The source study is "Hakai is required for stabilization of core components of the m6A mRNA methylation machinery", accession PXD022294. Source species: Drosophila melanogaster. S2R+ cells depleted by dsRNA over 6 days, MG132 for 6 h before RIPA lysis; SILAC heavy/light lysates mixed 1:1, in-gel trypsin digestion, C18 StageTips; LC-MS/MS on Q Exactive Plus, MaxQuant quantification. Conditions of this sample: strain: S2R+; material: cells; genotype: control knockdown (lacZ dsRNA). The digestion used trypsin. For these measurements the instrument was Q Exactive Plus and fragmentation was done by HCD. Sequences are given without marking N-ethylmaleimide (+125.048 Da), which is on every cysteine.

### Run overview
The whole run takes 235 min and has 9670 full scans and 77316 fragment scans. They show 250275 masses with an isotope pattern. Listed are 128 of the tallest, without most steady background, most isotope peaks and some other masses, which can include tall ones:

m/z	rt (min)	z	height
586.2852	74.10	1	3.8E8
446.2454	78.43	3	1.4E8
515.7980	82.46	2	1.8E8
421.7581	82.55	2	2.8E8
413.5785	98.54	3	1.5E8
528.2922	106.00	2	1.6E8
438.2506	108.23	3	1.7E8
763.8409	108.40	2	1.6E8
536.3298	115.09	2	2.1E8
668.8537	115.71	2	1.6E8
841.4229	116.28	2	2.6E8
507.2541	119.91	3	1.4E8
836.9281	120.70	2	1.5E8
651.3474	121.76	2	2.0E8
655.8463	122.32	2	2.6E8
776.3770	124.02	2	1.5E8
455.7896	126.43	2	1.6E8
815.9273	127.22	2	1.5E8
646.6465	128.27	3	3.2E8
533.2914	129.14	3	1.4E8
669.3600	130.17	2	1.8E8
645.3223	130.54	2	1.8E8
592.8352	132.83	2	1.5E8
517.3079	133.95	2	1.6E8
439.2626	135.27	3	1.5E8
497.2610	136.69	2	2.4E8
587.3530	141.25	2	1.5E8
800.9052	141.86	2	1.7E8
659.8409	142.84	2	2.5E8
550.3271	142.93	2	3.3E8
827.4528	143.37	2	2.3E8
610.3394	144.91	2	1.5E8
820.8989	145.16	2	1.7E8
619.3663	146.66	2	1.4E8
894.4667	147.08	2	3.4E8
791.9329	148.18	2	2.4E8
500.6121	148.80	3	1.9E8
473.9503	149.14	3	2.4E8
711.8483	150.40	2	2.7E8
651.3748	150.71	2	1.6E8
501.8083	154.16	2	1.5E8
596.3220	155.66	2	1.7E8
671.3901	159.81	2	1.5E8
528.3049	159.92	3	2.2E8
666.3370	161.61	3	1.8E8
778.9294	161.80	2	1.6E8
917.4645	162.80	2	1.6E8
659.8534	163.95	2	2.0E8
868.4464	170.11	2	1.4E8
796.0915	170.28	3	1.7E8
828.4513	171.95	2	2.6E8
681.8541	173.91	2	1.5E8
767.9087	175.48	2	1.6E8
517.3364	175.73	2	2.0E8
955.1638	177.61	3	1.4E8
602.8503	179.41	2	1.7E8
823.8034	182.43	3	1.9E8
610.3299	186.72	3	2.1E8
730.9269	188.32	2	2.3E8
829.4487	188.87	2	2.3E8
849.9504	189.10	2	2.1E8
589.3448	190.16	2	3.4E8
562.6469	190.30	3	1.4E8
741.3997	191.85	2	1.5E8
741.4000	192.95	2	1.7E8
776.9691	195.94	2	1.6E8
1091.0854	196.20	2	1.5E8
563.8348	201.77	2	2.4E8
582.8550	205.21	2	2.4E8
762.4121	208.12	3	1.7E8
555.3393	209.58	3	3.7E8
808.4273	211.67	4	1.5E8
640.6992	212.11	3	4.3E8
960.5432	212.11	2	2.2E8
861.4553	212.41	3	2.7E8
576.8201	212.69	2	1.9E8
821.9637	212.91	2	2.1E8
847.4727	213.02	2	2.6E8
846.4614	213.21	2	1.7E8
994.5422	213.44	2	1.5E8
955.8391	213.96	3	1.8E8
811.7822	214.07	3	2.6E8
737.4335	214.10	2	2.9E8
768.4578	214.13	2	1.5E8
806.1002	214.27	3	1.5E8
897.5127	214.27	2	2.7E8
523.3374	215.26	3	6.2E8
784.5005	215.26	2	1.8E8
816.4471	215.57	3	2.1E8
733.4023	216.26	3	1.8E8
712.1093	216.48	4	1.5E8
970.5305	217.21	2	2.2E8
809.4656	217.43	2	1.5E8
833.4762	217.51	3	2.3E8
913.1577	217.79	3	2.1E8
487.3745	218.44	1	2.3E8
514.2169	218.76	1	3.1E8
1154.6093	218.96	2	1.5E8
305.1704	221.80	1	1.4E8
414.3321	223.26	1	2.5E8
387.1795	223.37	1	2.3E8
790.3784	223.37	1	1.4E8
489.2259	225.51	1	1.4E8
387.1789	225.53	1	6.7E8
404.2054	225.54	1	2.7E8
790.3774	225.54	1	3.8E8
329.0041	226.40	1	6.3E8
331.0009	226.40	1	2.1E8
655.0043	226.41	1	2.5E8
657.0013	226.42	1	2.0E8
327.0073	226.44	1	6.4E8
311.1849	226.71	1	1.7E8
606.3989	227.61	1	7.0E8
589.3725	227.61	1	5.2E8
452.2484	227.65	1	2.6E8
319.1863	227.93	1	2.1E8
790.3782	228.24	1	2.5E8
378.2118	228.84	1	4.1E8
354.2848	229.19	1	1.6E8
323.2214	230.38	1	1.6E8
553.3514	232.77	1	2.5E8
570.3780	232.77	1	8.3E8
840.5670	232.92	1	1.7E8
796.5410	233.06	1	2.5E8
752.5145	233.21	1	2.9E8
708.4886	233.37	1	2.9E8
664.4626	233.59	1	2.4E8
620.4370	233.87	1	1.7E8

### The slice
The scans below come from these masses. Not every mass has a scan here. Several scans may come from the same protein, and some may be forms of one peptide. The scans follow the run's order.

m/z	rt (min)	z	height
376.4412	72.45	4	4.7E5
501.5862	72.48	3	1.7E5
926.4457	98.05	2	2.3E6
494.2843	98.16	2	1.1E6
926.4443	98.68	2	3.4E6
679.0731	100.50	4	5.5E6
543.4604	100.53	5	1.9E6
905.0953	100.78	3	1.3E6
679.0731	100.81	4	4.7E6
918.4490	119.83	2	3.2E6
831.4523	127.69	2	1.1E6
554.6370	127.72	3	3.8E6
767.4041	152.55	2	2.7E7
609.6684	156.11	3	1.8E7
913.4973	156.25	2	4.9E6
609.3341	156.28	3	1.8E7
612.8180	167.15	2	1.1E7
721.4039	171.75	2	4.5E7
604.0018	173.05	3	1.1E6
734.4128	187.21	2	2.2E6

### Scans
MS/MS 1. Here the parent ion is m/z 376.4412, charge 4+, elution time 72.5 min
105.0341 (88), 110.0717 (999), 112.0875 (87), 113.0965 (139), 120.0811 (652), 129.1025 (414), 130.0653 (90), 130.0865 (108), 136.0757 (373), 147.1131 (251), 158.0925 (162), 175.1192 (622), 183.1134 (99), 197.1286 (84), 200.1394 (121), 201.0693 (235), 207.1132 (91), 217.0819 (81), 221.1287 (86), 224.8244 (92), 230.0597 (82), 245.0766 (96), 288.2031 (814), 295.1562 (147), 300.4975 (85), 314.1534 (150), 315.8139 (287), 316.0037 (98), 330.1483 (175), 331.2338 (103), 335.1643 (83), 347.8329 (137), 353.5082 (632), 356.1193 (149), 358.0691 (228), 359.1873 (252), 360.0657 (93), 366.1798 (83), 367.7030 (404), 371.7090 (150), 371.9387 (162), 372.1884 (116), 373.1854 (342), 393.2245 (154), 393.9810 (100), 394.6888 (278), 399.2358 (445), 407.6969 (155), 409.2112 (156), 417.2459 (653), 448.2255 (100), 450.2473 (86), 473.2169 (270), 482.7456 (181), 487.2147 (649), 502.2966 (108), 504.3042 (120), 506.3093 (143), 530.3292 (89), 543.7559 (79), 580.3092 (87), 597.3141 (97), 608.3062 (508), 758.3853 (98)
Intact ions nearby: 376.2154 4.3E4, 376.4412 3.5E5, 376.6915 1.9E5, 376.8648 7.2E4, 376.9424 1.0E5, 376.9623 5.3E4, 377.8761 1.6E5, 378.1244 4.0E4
Fragment assignments: {"Imm-H": 110.07, "Imm-R-NH3": 112.09, "y1-NH3": 158.09, "y1": 175.12, "y2": 288.20, "precursor-H2O^4": 371.94, "precursor-NH3^4": 372.19, "b5^2": 373.19, "y3-H2O": 399.24, "y3": 417.25, "y6^2": 448.23, "b6^2": 487.21, "y4": 530.33, "b7^2": 543.76, "a4": 580.31, "b4": 608.31, "y5": 758.39}
Hits: {"RWQHHCIEIR": 0.99}

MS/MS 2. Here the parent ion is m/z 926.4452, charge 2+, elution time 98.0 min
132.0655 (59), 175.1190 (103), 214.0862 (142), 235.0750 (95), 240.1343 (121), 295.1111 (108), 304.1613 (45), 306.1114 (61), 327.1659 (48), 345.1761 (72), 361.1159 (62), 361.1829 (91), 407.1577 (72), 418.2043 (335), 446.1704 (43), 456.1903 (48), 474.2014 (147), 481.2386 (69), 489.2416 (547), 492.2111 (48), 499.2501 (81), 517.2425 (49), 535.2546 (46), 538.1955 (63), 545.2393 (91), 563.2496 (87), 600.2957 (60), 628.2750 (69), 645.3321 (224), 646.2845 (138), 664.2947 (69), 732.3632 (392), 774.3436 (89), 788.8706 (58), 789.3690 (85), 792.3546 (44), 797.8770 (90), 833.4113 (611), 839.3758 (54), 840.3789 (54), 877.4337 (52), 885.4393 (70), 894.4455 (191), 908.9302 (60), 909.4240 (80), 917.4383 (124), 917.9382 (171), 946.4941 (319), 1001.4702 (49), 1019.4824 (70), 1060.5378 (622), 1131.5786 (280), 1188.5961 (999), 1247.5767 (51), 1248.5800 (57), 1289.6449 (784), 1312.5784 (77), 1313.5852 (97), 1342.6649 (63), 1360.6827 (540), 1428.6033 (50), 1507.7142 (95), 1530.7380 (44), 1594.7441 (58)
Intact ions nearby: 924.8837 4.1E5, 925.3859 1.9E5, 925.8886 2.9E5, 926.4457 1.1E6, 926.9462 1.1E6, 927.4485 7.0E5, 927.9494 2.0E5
Fragment assignments: {"y1": 175.12, "internal-SM(ox)": 235.08, "b3-H2O": 240.13, "y2": 304.16, "internal-SM(ox)A": 306.11, "b4-H2O": 327.17, "b4": 345.18, "y3": 361.18, "internal-SM(ox)AT": 407.16, "y4": 418.20, "b5-H2O": 474.20, "y5": 489.24, "b5": 492.21, "b6-CH4SO": 499.25, "a6": 535.25, "b6-H2O": 545.24, "b6": 563.25, "b7-CH4SO": 600.30, "y7": 645.33, "b7-H2O": 646.28, "b7": 664.29, "y8": 732.36, "b9-H2O": 774.34, "y17-H2O^2": 788.87, "y17-NH3^2": 789.37, "b9": 792.35, "y17^2": 797.88, "y9": 833.41, "precursor-CH4SO^2": 894.45, "precursor-H2O^2": 917.44, "precursor-NH3^2": 917.94, "y10": 946.49, "b11-H2O": 1001.47, "b11": 1019.48, "y11": 1060.54, "y12": 1131.58, "y13": 1188.60, "y14": 1289.64, "y15-H2O": 1342.66, "y15": 1360.68, "y16": 1507.71, "y17": 1594.74}
Hits: {"GSISM(ox)ATGANLTSGVAGGER": 0.99}

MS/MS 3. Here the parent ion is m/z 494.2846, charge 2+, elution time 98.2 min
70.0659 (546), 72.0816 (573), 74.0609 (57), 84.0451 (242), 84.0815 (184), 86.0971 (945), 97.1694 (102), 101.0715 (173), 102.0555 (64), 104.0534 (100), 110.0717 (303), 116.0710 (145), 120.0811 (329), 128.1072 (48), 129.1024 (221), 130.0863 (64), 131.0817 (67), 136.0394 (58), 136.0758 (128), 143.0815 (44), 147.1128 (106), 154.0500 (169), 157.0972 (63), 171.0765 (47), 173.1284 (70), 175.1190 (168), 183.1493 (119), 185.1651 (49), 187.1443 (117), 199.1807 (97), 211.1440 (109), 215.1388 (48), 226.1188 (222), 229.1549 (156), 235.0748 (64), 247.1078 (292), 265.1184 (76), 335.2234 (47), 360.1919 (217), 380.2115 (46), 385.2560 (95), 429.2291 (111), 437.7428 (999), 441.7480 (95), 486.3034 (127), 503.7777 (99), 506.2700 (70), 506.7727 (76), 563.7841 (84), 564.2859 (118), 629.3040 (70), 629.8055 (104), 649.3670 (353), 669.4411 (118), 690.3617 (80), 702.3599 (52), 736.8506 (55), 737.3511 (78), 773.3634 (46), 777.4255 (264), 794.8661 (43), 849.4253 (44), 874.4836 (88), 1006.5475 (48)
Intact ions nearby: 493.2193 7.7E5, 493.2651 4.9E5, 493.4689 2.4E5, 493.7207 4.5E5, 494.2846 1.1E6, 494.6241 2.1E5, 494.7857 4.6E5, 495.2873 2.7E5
Fragment assignments: {"Imm-P": 70.07, "Imm-T": 74.06, "Imm-Q-NH3": 84.05, "Imm-L/I": 86.10, "Imm-Q": 101.07, "Imm-Y": 136.08, "y1": 175.12, "a2": 183.15, "b2": 211.14, "internal-PQ": 226.12, "internal-YT-H2O": 247.11, "internal-YT": 265.12, "y6-H2O^2": 380.21, "y3": 385.26, "y7-NH3^2": 429.23, "y7^2": 437.74, "y4": 486.30, "y5": 649.37, "y6": 777.43, "y7": 874.48}
Hits: {"LPQYTPLR": 0.99}

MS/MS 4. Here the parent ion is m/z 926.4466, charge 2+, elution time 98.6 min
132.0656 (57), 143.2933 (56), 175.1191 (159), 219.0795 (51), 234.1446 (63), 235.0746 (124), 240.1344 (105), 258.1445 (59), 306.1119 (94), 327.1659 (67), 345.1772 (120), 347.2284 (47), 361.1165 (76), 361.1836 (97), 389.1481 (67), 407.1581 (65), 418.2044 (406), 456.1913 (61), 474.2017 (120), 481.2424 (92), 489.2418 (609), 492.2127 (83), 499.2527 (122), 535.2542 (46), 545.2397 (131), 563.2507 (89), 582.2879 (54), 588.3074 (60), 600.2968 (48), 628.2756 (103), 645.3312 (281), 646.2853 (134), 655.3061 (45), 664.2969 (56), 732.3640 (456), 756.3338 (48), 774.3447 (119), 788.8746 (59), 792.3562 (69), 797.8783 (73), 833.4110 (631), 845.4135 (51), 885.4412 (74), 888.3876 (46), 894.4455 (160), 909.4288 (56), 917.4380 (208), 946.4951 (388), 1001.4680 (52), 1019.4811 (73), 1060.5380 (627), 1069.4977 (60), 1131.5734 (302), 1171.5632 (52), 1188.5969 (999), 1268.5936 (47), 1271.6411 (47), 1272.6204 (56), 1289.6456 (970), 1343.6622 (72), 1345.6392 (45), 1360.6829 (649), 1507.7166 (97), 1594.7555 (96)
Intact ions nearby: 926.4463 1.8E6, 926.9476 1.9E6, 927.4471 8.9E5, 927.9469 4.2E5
Same precursor as scan 2. The peaks in common include scan 2's y11, y12, y13, y14, y15, y16, y17 and y17^2.
Fragment assignments: {"y1": 175.12, "internal-M(ox)A": 219.08, "internal-SM(ox)": 235.07, "b3-H2O": 240.13, "b3": 258.14, "internal-SM(ox)A": 306.11, "b4-H2O": 327.17, "b4": 345.18, "y3": 361.18, "internal-SM(ox)AT": 407.16, "y4": 418.20, "b5-H2O": 474.20, "y5": 489.24, "b5": 492.21, "b6-CH4SO": 499.25, "a6": 535.25, "b6-H2O": 545.24, "b6": 563.25, "y6": 588.31, "b7-CH4SO": 600.30, "y7": 645.33, "b7-H2O": 646.29, "b7": 664.30, "y8": 732.36, "b9-H2O": 774.34, "y17-H2O^2": 788.87, "b9": 792.36, "y17^2": 797.88, "y9": 833.41, "y18-H2O^2": 845.41, "b10-H2O": 888.39, "precursor-CH4SO^2": 894.45, "precursor-H2O^2": 917.44, "y10": 946.50, "b11-H2O": 1001.47, "b11": 1019.48, "y11": 1060.54, "y12": 1131.57, "y13-NH3": 1171.56, "y13": 1188.60, "y14-H2O": 1271.64, "y14-NH3": 1272.62, "y14": 1289.65, "y15-NH3": 1343.66, "b15-H2O": 1345.64, "y15": 1360.68, "y16": 1507.72, "y17": 1594.76}
Hits: {"GSISM(ox)ATGANLTSGVAGGER": 0.99}

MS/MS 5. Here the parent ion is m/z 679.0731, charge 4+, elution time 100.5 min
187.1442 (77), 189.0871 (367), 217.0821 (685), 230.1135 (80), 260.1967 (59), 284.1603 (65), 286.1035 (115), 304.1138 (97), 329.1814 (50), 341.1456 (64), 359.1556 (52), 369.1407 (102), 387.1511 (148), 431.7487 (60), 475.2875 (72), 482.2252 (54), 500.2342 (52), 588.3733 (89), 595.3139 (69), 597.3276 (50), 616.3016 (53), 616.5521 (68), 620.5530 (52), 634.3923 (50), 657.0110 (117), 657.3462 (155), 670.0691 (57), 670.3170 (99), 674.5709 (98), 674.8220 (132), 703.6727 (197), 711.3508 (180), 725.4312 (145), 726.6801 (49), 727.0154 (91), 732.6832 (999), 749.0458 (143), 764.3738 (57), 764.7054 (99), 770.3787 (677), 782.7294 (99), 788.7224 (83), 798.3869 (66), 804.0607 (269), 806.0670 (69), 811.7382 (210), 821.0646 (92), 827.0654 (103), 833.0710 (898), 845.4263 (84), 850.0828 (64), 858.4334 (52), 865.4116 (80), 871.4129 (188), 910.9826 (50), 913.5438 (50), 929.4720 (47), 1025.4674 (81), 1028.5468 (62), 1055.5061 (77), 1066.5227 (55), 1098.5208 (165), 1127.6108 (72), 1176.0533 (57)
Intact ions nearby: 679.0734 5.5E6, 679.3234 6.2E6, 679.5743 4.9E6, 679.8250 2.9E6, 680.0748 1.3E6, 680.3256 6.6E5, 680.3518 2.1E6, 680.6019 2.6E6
Fragment assignments: {"a2": 189.09, "b2": 217.08, "y2": 260.20, "b3-H2O": 286.10, "b3": 304.11, "internal-ISQ": 329.18, "b4-H2O": 387.15, "y7^2": 431.75, "y4": 475.29, "b5-H2O": 500.23, "y5": 588.37, "y10^2": 597.33, "precursor-H2O^4": 674.57, "precursor-NH3^4": 674.82, "y17^3": 703.67, "y6": 725.43, "y18^3": 732.68, "y19^3": 770.38, "y20^3": 804.06, "y21^3": 833.07, "y22^3": 871.41, "y18-CH4SO^2": 1066.52, "y18^2": 1098.52}
Hits: {"TDSTLSNEEEREELM(ox)AHHISQIK": 0.99}

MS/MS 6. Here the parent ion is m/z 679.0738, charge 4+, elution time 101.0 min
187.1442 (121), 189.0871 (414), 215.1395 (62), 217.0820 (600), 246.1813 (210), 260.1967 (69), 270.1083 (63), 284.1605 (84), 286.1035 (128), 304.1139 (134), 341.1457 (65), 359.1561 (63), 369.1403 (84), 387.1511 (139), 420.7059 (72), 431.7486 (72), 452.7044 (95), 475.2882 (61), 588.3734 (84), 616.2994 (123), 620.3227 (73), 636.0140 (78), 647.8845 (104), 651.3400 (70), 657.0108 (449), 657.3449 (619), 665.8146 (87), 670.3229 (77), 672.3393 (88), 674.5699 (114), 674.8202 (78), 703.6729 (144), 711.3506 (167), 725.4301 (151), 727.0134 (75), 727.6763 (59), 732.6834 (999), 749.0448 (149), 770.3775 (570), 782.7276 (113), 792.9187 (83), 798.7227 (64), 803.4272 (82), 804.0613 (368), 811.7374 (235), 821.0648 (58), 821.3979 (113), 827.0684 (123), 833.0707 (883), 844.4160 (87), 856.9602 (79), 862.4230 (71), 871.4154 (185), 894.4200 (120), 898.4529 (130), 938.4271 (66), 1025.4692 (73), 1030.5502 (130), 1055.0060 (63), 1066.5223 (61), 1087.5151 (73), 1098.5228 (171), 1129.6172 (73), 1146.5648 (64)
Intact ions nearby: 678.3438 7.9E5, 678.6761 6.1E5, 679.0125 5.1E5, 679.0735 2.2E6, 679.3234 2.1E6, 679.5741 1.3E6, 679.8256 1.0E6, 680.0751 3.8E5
The same precursor as scan 5 and at about the same time. The peaks in common include scan 5's y7^2, y17^3, y18^2, y18^3, y19^3, y20^3, y21^3 and y22^3.
Fragment assignments: {"internal-TL-CO": 187.14, "a2": 189.09, "internal-TL": 215.14, "b2": 217.08, "y2": 260.20, "b3-H2O": 286.10, "b3": 304.11, "b4-H2O": 387.15, "y7^2": 431.75, "y4": 475.29, "y5": 588.37, "precursor-H2O^4": 674.57, "precursor-NH3^4": 674.82, "y17^3": 703.67, "y6": 725.43, "y18^3": 732.68, "y19^3": 770.38, "y20^3": 804.06, "y21^3": 833.07, "y22^3": 871.42, "y17^2": 1055.01, "y18-CH4SO^2": 1066.52, "y18^2": 1098.52}
Hits: {"TDSTLSNEEEREELM(ox)AHHISQIK": 0.99}

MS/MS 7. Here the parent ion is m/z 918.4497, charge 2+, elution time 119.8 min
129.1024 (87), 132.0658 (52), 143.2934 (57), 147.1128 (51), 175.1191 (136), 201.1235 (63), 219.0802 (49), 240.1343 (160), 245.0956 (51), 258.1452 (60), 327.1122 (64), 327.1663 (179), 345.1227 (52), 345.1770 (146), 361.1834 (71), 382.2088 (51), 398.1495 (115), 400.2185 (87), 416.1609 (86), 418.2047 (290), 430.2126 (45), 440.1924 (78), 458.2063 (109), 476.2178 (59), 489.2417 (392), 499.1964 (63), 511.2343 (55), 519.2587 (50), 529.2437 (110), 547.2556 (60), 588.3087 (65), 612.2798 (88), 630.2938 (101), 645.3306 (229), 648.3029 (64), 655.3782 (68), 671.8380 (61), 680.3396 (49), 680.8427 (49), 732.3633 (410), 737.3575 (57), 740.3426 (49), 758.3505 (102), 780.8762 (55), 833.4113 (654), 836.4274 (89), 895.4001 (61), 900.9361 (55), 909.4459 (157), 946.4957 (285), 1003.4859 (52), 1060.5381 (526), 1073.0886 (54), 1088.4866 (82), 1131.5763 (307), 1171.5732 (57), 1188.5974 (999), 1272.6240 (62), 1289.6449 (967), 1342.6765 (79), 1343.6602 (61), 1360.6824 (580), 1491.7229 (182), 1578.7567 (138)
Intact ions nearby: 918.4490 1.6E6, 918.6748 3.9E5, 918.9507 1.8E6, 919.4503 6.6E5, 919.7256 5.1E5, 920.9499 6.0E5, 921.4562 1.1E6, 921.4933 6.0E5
Compared with scan 2, the neutral mass is about 15.99 Da lighter. Shared peaks include that scan's y8, y9, y10, y11, y12, y13, y14 and y15. Shifted by that mass: that scan's b5 to 476.22, b6 to 547.26, b7 to 648.30, b11 to 1003.49, y16 to 1491.72.
Fragment assignments: {"y1": 175.12, "internal-SI": 201.12, "internal-SM": 219.08, "b3-H2O": 240.13, "b3": 258.15, "b4-H2O": 327.17, "b4": 345.18, "y3": 361.18, "internal-ANLT": 400.22, "y4": 418.20, "b5-H2O": 458.21, "b5": 476.22, "y5": 489.24, "a6": 519.26, "b6-H2O": 529.24, "b6": 547.26, "y6": 588.31, "b7-H2O": 630.29, "y7": 645.33, "b7": 648.30, "y15-H2O^2": 671.84, "y15^2": 680.84, "y8": 732.36, "y16-H2O^2": 737.36, "b9-H2O": 758.35, "y17-H2O^2": 780.88, "y9": 833.41, "precursor-H2O^2": 909.45, "y10": 946.50, "b11": 1003.49, "y11": 1060.54, "y12": 1131.58, "y13-NH3": 1171.57, "y13": 1188.60, "y14-NH3": 1272.62, "y14": 1289.64, "y15-H2O": 1342.68, "y15-NH3": 1343.66, "y15": 1360.68, "y16": 1491.72, "y17": 1578.76}
Hits: {"GSISMATGANLTSGVAGGER": 0.99}

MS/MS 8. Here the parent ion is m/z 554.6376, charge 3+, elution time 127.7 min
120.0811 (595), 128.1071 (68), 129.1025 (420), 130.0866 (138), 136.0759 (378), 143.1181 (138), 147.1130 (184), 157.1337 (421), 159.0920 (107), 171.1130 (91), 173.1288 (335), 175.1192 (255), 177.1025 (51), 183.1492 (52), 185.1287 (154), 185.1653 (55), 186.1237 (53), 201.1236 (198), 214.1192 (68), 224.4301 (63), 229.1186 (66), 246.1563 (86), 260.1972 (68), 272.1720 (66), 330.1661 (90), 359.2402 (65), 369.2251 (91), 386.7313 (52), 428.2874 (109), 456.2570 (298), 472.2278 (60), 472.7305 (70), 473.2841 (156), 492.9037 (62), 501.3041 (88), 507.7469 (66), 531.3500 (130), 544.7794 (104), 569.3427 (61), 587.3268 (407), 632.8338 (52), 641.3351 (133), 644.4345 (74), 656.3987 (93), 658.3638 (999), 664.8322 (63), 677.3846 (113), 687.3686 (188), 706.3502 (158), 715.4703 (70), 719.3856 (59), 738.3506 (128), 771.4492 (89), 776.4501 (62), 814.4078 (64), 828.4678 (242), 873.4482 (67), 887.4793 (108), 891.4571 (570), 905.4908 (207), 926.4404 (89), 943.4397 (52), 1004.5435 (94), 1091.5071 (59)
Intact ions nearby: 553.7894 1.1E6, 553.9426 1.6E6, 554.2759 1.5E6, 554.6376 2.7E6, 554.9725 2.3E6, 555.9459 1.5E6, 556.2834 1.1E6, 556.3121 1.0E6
Fragment assignments: {"Imm-F": 120.08, "internal-GI-CO": 143.12, "internal-IA-CO": 157.13, "internal-GI": 171.11, "y1": 175.12, "internal-IA": 185.13, "internal-VE-CO": 201.12, "internal-VE": 229.12, "y2": 246.16, "y3": 359.24, "y4-NH3": 456.26, "y4": 473.28, "b5": 501.30, "y5": 587.33, "y6-NH3": 641.34, "y6": 658.36, "b7": 687.37, "y7": 771.45, "y8": 828.47, "b9-H2O": 873.45, "b9": 891.46, "b10": 1004.54}
Hits: {"KSSVVEGFGIANNLAR": 0.99}

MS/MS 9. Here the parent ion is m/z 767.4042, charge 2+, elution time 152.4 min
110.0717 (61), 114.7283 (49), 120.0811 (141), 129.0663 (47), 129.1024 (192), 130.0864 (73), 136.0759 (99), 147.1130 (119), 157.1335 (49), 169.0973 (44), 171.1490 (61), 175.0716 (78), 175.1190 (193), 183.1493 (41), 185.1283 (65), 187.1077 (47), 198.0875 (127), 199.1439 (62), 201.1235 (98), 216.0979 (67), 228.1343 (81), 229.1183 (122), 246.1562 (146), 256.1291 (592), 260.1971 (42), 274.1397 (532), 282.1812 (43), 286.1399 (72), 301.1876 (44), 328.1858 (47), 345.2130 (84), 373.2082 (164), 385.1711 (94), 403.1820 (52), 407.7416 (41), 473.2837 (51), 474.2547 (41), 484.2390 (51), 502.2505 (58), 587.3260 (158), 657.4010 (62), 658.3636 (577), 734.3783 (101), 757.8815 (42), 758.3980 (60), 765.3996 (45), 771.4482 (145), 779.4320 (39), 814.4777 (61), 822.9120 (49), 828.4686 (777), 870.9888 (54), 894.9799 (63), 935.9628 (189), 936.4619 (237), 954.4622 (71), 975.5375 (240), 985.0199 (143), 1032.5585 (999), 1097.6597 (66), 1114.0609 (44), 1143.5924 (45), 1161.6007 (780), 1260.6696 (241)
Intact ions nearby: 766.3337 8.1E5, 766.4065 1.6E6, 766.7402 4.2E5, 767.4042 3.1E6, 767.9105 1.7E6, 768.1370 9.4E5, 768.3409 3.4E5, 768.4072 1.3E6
Relative to scan 8, this peptide measures about 128.10 Da lighter. Shared peaks include that scan's y1, y2, y4, y5, y6, y7 and y8. Moved by the same mass: that scan's b5 to 373.21 (b4 here).
Fragment assignments: {"Imm-F": 120.08, "internal-IA-CO": 157.13, "internal-SV-H2O": 169.10, "internal-VV-CO": 171.15, "b2": 175.07, "y1": 175.12, "internal-IA": 185.13, "internal-SV": 187.11, "internal-VV": 199.14, "internal-VE-CO": 201.12, "internal-NL": 228.13, "internal-VE": 229.12, "y2": 246.16, "b3-H2O": 256.13, "b3": 274.14, "internal-VEG": 286.14, "internal-VVE": 328.19, "a4": 345.21, "b4": 373.21, "y4": 473.28, "a5": 474.25, "b5-H2O": 484.24, "b5": 502.25, "y5": 587.33, "y6": 658.36, "precursor-H2O^2": 758.40, "y7": 771.45, "y8": 828.47, "y9": 975.54, "y10": 1032.56, "y11-H2O": 1143.59, "y11": 1161.60, "y12": 1260.67}
Hits: {"SSVVEGFGIANNLAR": 0.99}

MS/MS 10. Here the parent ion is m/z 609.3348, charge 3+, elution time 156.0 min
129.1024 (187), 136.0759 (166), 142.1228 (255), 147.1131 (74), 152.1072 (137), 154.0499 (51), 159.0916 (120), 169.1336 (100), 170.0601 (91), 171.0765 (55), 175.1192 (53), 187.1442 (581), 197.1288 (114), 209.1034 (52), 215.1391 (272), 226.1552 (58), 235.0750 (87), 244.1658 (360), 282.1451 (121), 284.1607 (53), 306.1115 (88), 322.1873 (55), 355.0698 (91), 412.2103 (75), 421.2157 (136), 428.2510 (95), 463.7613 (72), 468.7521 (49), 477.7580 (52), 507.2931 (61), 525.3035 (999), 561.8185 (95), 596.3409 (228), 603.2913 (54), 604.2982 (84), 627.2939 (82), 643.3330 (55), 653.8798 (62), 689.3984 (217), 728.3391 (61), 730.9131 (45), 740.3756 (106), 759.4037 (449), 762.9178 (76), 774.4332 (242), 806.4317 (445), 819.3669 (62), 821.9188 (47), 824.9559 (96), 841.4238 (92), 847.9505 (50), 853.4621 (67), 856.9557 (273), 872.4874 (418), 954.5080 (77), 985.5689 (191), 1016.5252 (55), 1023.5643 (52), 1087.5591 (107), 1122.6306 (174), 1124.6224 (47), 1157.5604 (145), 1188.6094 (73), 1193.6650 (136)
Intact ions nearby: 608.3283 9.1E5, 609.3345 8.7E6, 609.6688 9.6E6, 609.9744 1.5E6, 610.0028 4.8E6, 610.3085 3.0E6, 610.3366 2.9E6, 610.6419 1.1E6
Fragment assignments: {"y1-H2O": 129.10, "Imm-Y": 136.08, "y1": 147.11, "a2": 187.14, "b2-H2O": 197.13, "internal-AH": 209.10, "b2": 215.14, "y2-H2O": 226.16, "internal-SM(ox)": 235.08, "y2": 244.17, "internal-PPS": 282.15, "b3-H2O": 284.16, "internal-SM(ox)A": 306.11, "internal-LAH": 322.19, "b8-H2O^2": 412.21, "b8^2": 421.22, "y4": 428.25, "b9-H2O^2": 468.75, "b9^2": 477.76, "y5-H2O": 507.29, "y5": 525.30, "y10^2": 561.82, "y6": 596.34, "y12^2": 653.88, "y13^2": 689.40, "y14-CH4SO^2": 730.91, "y7": 759.40, "y14^2": 762.92, "y15-CH4SO^2": 774.43, "y15^2": 806.43, "y16-CH4SO^2": 824.96, "b8": 841.42, "y16-H2O^2": 847.95, "y16^2": 856.96, "y8": 872.49, "b9": 954.51, "y9": 985.57, "y10": 1122.63, "y11": 1193.67}
Hits: {"LTSM(ox)ALAHLLYAPPSPK": 0.99}

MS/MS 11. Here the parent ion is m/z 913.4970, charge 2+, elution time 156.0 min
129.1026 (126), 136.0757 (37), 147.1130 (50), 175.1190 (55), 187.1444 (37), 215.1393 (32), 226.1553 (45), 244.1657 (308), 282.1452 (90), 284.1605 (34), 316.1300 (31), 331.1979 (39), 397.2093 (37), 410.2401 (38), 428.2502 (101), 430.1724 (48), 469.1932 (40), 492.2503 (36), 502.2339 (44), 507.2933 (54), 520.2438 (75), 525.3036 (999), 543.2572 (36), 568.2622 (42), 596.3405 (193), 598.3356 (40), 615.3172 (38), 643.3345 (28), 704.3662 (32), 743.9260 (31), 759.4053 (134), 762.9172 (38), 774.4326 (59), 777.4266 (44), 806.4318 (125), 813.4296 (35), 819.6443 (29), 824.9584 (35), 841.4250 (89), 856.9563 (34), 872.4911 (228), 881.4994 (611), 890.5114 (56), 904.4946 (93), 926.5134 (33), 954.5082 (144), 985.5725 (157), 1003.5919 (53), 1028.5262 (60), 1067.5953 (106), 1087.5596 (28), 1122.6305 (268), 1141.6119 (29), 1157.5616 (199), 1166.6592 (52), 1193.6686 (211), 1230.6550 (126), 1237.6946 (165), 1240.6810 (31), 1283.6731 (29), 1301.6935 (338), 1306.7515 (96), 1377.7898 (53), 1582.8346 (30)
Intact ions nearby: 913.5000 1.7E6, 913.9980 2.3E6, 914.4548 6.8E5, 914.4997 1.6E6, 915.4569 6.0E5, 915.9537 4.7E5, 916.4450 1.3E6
The same neutral mass as scan 10, at another charge and at about the same time. Recurring here: that scan's y7, y8, y9, y10, y11, y14^2, y15^2 and y16^2.
Fragment assignments: {"y1-H2O": 129.10, "Imm-Y": 136.08, "y1": 147.11, "a2": 187.14, "b2": 215.14, "y2-H2O": 226.16, "y2": 244.17, "internal-PPS": 282.15, "b3-H2O": 284.16, "y3": 331.20, "y4-H2O": 410.24, "y4": 428.25, "a5": 492.25, "b5-H2O": 502.23, "y5-H2O": 507.29, "b5": 520.24, "y5": 525.30, "y6": 596.34, "b6-H2O": 615.32, "b7": 704.37, "y7": 759.41, "y14^2": 762.92, "y15-CH4SO^2": 774.43, "b8-CH4SO": 777.43, "y15^2": 806.43, "a8": 813.43, "y16-CH4SO^2": 824.96, "b8": 841.43, "y16^2": 856.96, "y8": 872.49, "precursor-CH4SO^2": 881.50, "b9-CH4SO": 890.51, "precursor-H2O^2": 904.49, "a9": 926.51, "b9": 954.51, "y9": 985.57, "b10-CH4SO": 1003.59, "b10": 1067.60, "y10": 1122.63, "b11-CH4SO": 1166.66, "y11": 1193.67, "b11": 1230.66, "b12-CH4SO": 1237.69, "b12-H2O": 1283.67, "b12": 1301.69, "y12": 1306.75, "y13": 1377.79, "b15": 1582.83}
Hits: {"LTSM(ox)ALAHLLYAPPSPK": 0.99}

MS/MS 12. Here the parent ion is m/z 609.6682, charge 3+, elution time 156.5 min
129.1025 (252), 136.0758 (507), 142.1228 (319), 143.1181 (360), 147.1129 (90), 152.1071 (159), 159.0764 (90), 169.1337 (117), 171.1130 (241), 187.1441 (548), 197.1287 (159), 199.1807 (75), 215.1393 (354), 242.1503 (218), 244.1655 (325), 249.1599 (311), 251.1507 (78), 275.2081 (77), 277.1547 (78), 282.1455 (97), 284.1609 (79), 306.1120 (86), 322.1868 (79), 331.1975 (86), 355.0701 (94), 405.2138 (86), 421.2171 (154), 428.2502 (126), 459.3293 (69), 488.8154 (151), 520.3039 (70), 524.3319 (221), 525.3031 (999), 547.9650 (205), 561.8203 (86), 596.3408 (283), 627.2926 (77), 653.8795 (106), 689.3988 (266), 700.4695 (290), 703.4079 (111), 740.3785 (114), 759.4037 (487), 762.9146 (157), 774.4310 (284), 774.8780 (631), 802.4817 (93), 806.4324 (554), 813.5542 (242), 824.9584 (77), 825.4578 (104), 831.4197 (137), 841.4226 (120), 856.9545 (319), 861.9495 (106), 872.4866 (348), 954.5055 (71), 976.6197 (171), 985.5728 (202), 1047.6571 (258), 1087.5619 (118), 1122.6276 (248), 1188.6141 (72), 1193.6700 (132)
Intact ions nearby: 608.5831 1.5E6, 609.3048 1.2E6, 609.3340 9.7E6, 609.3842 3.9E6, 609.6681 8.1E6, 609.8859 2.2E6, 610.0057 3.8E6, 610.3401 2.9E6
Fragment assignments: {"y1-H2O": 129.10, "Imm-Y": 136.08, "y1": 147.11, "a2": 187.14, "b2-H2O": 197.13, "b2": 215.14, "y2": 244.17, "internal-LY-CO": 249.16, "internal-HL": 251.15, "internal-LY": 277.15, "internal-PPS": 282.15, "b3-H2O": 284.16, "internal-SM(ox)A": 306.11, "internal-LAH": 322.19, "y3": 331.20, "b8^2": 421.22, "y4": 428.25, "y5": 525.30, "y10^2": 561.82, "y6": 596.34, "y12^2": 653.88, "y13^2": 689.40, "y7": 759.40, "y14^2": 762.91, "y15-CH4SO^2": 774.43, "y15^2": 806.43, "y16-CH4SO^2": 824.96, "y16-CH4SO^2+i": 825.46, "b8": 841.42, "y16^2": 856.95, "y8": 872.49, "b9": 954.51, "y9": 985.57, "y10": 1122.63, "y11": 1193.67}
Hits: {"LTSM(ox)ALAHLLYAPPSPK via the M+1 peak": 0.99}

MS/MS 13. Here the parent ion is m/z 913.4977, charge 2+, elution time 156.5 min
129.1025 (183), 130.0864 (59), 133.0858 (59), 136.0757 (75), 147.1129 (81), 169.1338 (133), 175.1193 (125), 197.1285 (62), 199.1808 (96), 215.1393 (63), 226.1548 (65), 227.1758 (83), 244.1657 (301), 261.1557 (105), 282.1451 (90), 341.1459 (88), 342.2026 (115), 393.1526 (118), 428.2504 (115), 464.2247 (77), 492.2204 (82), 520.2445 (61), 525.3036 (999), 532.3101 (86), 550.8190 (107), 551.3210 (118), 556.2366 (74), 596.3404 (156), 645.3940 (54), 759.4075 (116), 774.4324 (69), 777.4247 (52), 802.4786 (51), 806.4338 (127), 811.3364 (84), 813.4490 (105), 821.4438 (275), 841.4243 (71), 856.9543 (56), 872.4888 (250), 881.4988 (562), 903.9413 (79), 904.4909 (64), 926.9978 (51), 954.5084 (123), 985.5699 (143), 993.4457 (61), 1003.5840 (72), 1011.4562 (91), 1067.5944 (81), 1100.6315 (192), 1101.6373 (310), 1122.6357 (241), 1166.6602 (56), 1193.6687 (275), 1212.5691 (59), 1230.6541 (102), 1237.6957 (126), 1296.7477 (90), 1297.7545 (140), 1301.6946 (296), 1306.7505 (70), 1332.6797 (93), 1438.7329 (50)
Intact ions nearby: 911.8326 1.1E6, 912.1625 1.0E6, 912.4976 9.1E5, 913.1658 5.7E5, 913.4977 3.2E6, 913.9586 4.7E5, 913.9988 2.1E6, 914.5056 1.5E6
Same precursor as scan 11 and at about the same time. The peaks in common include that scan's y7, y8, y9, y10, y11, y12, y15^2 and y16^2.
Fragment assignments: {"y1-H2O": 129.10, "y1-NH3": 130.09, "Imm-Y": 136.08, "y1": 147.11, "b2-H2O": 197.13, "internal-LL-CO": 199.18, "b2": 215.14, "y2-H2O": 226.15, "internal-LL": 227.18, "y2": 244.17, "internal-PPS": 282.15, "y4": 428.25, "b5": 520.24, "y5": 525.30, "y6": 596.34, "y7": 759.41, "y15-CH4SO^2": 774.43, "b8-CH4SO": 777.42, "y15^2": 806.43, "b8": 841.42, "y16^2": 856.95, "y8": 872.49, "precursor-CH4SO^2": 881.50, "precursor-H2O^2": 904.49, "b9": 954.51, "y9": 985.57, "b10": 1067.59, "y10": 1122.64, "b11-CH4SO": 1166.66, "y11": 1193.67, "b11": 1230.65, "b12-CH4SO": 1237.70, "b12": 1301.69, "y12": 1306.75}
Hits: {"LTSM(ox)ALAHLLYAPPSPK": 0.99}

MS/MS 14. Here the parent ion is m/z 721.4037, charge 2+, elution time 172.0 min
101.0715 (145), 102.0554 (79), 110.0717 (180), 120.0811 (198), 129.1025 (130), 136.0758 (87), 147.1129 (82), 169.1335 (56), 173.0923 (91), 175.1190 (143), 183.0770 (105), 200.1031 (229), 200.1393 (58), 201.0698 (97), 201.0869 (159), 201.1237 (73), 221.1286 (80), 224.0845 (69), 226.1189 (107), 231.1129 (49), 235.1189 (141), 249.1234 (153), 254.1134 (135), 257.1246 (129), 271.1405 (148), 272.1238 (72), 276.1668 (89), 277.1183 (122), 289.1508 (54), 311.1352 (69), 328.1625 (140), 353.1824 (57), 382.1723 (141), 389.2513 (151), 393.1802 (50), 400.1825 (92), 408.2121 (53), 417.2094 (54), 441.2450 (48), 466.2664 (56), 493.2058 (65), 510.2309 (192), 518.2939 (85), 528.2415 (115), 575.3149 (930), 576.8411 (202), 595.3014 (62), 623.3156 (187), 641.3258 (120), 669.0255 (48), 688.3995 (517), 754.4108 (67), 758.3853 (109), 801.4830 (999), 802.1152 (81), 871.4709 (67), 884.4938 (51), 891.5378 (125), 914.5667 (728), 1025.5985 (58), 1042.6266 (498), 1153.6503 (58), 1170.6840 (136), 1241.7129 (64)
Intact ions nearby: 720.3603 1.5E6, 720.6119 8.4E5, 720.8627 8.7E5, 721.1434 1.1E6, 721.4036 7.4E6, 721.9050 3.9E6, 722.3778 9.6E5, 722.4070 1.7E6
Fragment assignments: {"Imm-Q": 101.07, "a1": 102.06, "a2": 173.09, "y1": 175.12, "b2-H2O": 183.08, "internal-AQ": 200.10, "b2": 201.09, "b3-H2O": 254.11, "internal-QQ": 257.12, "internal-AAQ": 271.14, "b3": 272.12, "y2": 276.17, "internal-AQQ": 328.16, "b4-H2O": 382.17, "y3": 389.25, "b4": 400.18, "internal-AQQI": 441.25, "b5-H2O": 510.23, "y4": 518.29, "b5": 528.24, "y5": 575.31, "y10-H2O^2": 576.84, "b6-H2O": 623.32, "b6": 641.33, "y6": 688.40, "b7": 754.41, "y7": 801.48, "y8": 914.57, "y9-NH3": 1025.60, "y9": 1042.63, "y10-NH3": 1153.65, "y10": 1170.68, "y11": 1241.71}
Hits: {"EAAQQILLGELTR": 0.99}

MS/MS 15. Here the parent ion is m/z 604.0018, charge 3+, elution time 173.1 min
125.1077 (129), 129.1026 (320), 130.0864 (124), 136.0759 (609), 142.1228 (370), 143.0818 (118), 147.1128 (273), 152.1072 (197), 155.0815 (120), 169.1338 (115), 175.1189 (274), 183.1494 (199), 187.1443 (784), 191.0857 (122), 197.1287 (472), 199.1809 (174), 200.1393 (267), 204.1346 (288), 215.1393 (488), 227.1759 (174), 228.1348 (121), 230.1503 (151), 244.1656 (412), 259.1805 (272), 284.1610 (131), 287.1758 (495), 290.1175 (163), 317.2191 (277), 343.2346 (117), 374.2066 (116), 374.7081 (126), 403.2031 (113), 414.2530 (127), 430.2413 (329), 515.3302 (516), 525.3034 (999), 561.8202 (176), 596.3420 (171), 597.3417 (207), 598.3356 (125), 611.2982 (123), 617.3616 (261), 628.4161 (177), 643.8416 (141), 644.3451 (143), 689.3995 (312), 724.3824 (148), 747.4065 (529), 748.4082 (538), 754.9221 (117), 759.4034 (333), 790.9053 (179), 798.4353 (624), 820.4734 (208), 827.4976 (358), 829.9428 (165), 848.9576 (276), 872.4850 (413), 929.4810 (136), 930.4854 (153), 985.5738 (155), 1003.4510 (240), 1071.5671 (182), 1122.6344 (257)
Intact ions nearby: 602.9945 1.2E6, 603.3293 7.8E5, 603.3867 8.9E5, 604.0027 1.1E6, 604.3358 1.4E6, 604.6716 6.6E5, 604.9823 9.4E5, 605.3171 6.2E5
Compared with scan 11, the neutral mass is about 16.00 Da lighter. The peaks in common include that scan's y1, y2, y5, y6, y7, y8, y9 and y10. Shifted by that mass, divided by the ion's charge: scan 11's y14^2 to 754.92, y15^2 to 798.44, y16^2 to 848.96.
Fragment assignments: {"y1-H2O": 129.10, "y1-NH3": 130.09, "Imm-Y": 136.08, "y1": 147.11, "a2": 187.14, "b2-H2O": 197.13, "internal-LL-CO": 199.18, "b2": 215.14, "internal-LL": 227.18, "y2": 244.17, "b3-H2O": 284.16, "internal-SMA": 290.12, "internal-SMAL": 403.20, "y5": 525.30, "y10^2": 561.82, "y6": 596.34, "y11^2": 597.34, "y13^2": 689.40, "y14^2": 754.92, "y7": 759.40, "y15^2": 798.44, "y16^2": 848.96, "y8": 872.49, "y9": 985.57, "y10": 1122.63}
Hits: {"LTSMALAHLLYAPPSPK": 0.99}

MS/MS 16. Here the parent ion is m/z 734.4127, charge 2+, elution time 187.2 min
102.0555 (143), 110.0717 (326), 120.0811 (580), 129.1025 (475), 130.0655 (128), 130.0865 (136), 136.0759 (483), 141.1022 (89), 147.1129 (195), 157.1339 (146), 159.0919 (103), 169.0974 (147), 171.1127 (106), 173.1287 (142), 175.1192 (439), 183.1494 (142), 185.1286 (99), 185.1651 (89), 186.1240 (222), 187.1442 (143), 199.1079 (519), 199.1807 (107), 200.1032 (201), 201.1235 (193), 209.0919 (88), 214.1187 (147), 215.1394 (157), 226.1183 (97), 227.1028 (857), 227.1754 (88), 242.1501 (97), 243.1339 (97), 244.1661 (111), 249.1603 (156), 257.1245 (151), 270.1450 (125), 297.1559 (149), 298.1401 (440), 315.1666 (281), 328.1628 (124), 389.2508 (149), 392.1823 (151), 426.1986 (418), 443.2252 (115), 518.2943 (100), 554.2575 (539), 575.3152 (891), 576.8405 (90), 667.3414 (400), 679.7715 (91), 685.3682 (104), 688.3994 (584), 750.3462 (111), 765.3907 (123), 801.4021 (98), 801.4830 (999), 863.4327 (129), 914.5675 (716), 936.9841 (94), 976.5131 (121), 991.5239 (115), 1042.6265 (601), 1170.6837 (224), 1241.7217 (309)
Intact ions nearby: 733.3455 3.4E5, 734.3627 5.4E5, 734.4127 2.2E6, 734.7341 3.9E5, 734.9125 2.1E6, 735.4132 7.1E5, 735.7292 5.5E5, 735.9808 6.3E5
Against scan 14, the neutral mass is about 26.02 Da heavier. Shared peaks include scan 14's y4, y5, y6, y7, y8, y9, y10 and y11. Shifted by that mass: scan 14's b2 to 227.10, b3 to 298.14, b4 to 426.20, b5 to 554.26, b6 to 667.34.
Fragment assignments: {"Imm-E": 102.06, "internal-LG": 171.11, "y1": 175.12, "internal-LT-CO": 187.14, "a2": 199.11, "internal-IL-CO": 199.18, "internal-AQ": 200.10, "b2-H2O": 209.09, "internal-LT": 215.14, "b2": 227.10, "internal-IL": 227.18, "internal-QI": 242.15, "internal-EL": 243.13, "internal-QQ": 257.12, "a3": 270.15, "b3": 298.14, "internal-AQQ": 328.16, "y3": 389.25, "b4": 426.20, "y4": 518.29, "b5": 554.26, "y5": 575.32, "y10-H2O^2": 576.84, "b6": 667.34, "y6": 688.40, "y7": 801.48, "y8": 914.57, "y9": 1042.63, "y10": 1170.68, "y11": 1241.72}
Hits: {"(+26)-EAAQQILLGELTR": 0.90}

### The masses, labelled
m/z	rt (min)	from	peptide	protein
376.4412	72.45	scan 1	RWQHHCIEIR	Rbcn-3B
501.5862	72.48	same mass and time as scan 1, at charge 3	RWQHHCIEIR	Rbcn-3B
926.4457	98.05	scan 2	GSISM(ox)ATGANLTSGVAGGER	Rbcn-3B
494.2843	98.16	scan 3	LPQYTPLR	Rbcn-3B
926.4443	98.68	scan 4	GSISM(ox)ATGANLTSGVAGGER	Rbcn-3B
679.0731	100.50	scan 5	TDSTLSNEEEREELM(ox)AHHISQIK	Rbcn-3B
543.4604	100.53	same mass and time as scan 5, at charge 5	TDSTLSNEEEREELM(ox)AHHISQIK	Rbcn-3B
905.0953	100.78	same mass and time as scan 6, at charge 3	TDSTLSNEEEREELM(ox)AHHISQIK	Rbcn-3B
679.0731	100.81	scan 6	TDSTLSNEEEREELM(ox)AHHISQIK	Rbcn-3B
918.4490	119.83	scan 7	GSISMATGANLTSGVAGGER	Rbcn-3B
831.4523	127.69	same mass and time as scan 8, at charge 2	KSSVVEGFGIANNLAR	Rbcn-3B
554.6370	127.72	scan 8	KSSVVEGFGIANNLAR	Rbcn-3B
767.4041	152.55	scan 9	SSVVEGFGIANNLAR	Rbcn-3B
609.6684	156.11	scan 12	LTSM(ox)ALAHLLYAPPSPK via the M+1 peak	Rbcn-3B
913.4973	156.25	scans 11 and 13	LTSM(ox)ALAHLLYAPPSPK	Rbcn-3B
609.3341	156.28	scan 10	LTSM(ox)ALAHLLYAPPSPK	Rbcn-3B
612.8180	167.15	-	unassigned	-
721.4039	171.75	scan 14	EAAQQILLGELTR	Rbcn-3B
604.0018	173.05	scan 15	LTSMALAHLLYAPPSPK	Rbcn-3B
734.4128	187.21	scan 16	(+26)-EAAQQILLGELTR	Rbcn-3B

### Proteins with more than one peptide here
- Scans 1, 2, 3, 4, 5, 6, 7, 8, 9, 10, 11, 12, 13, 14, 15 and 16: 8 peptides of Rabconnectin-3B, isoform A (Rbcn-3B, Q9W543). These scans cover residues 965-987, 1024-1046, 1179-1198 and 1200-1240 of its 1525 residues.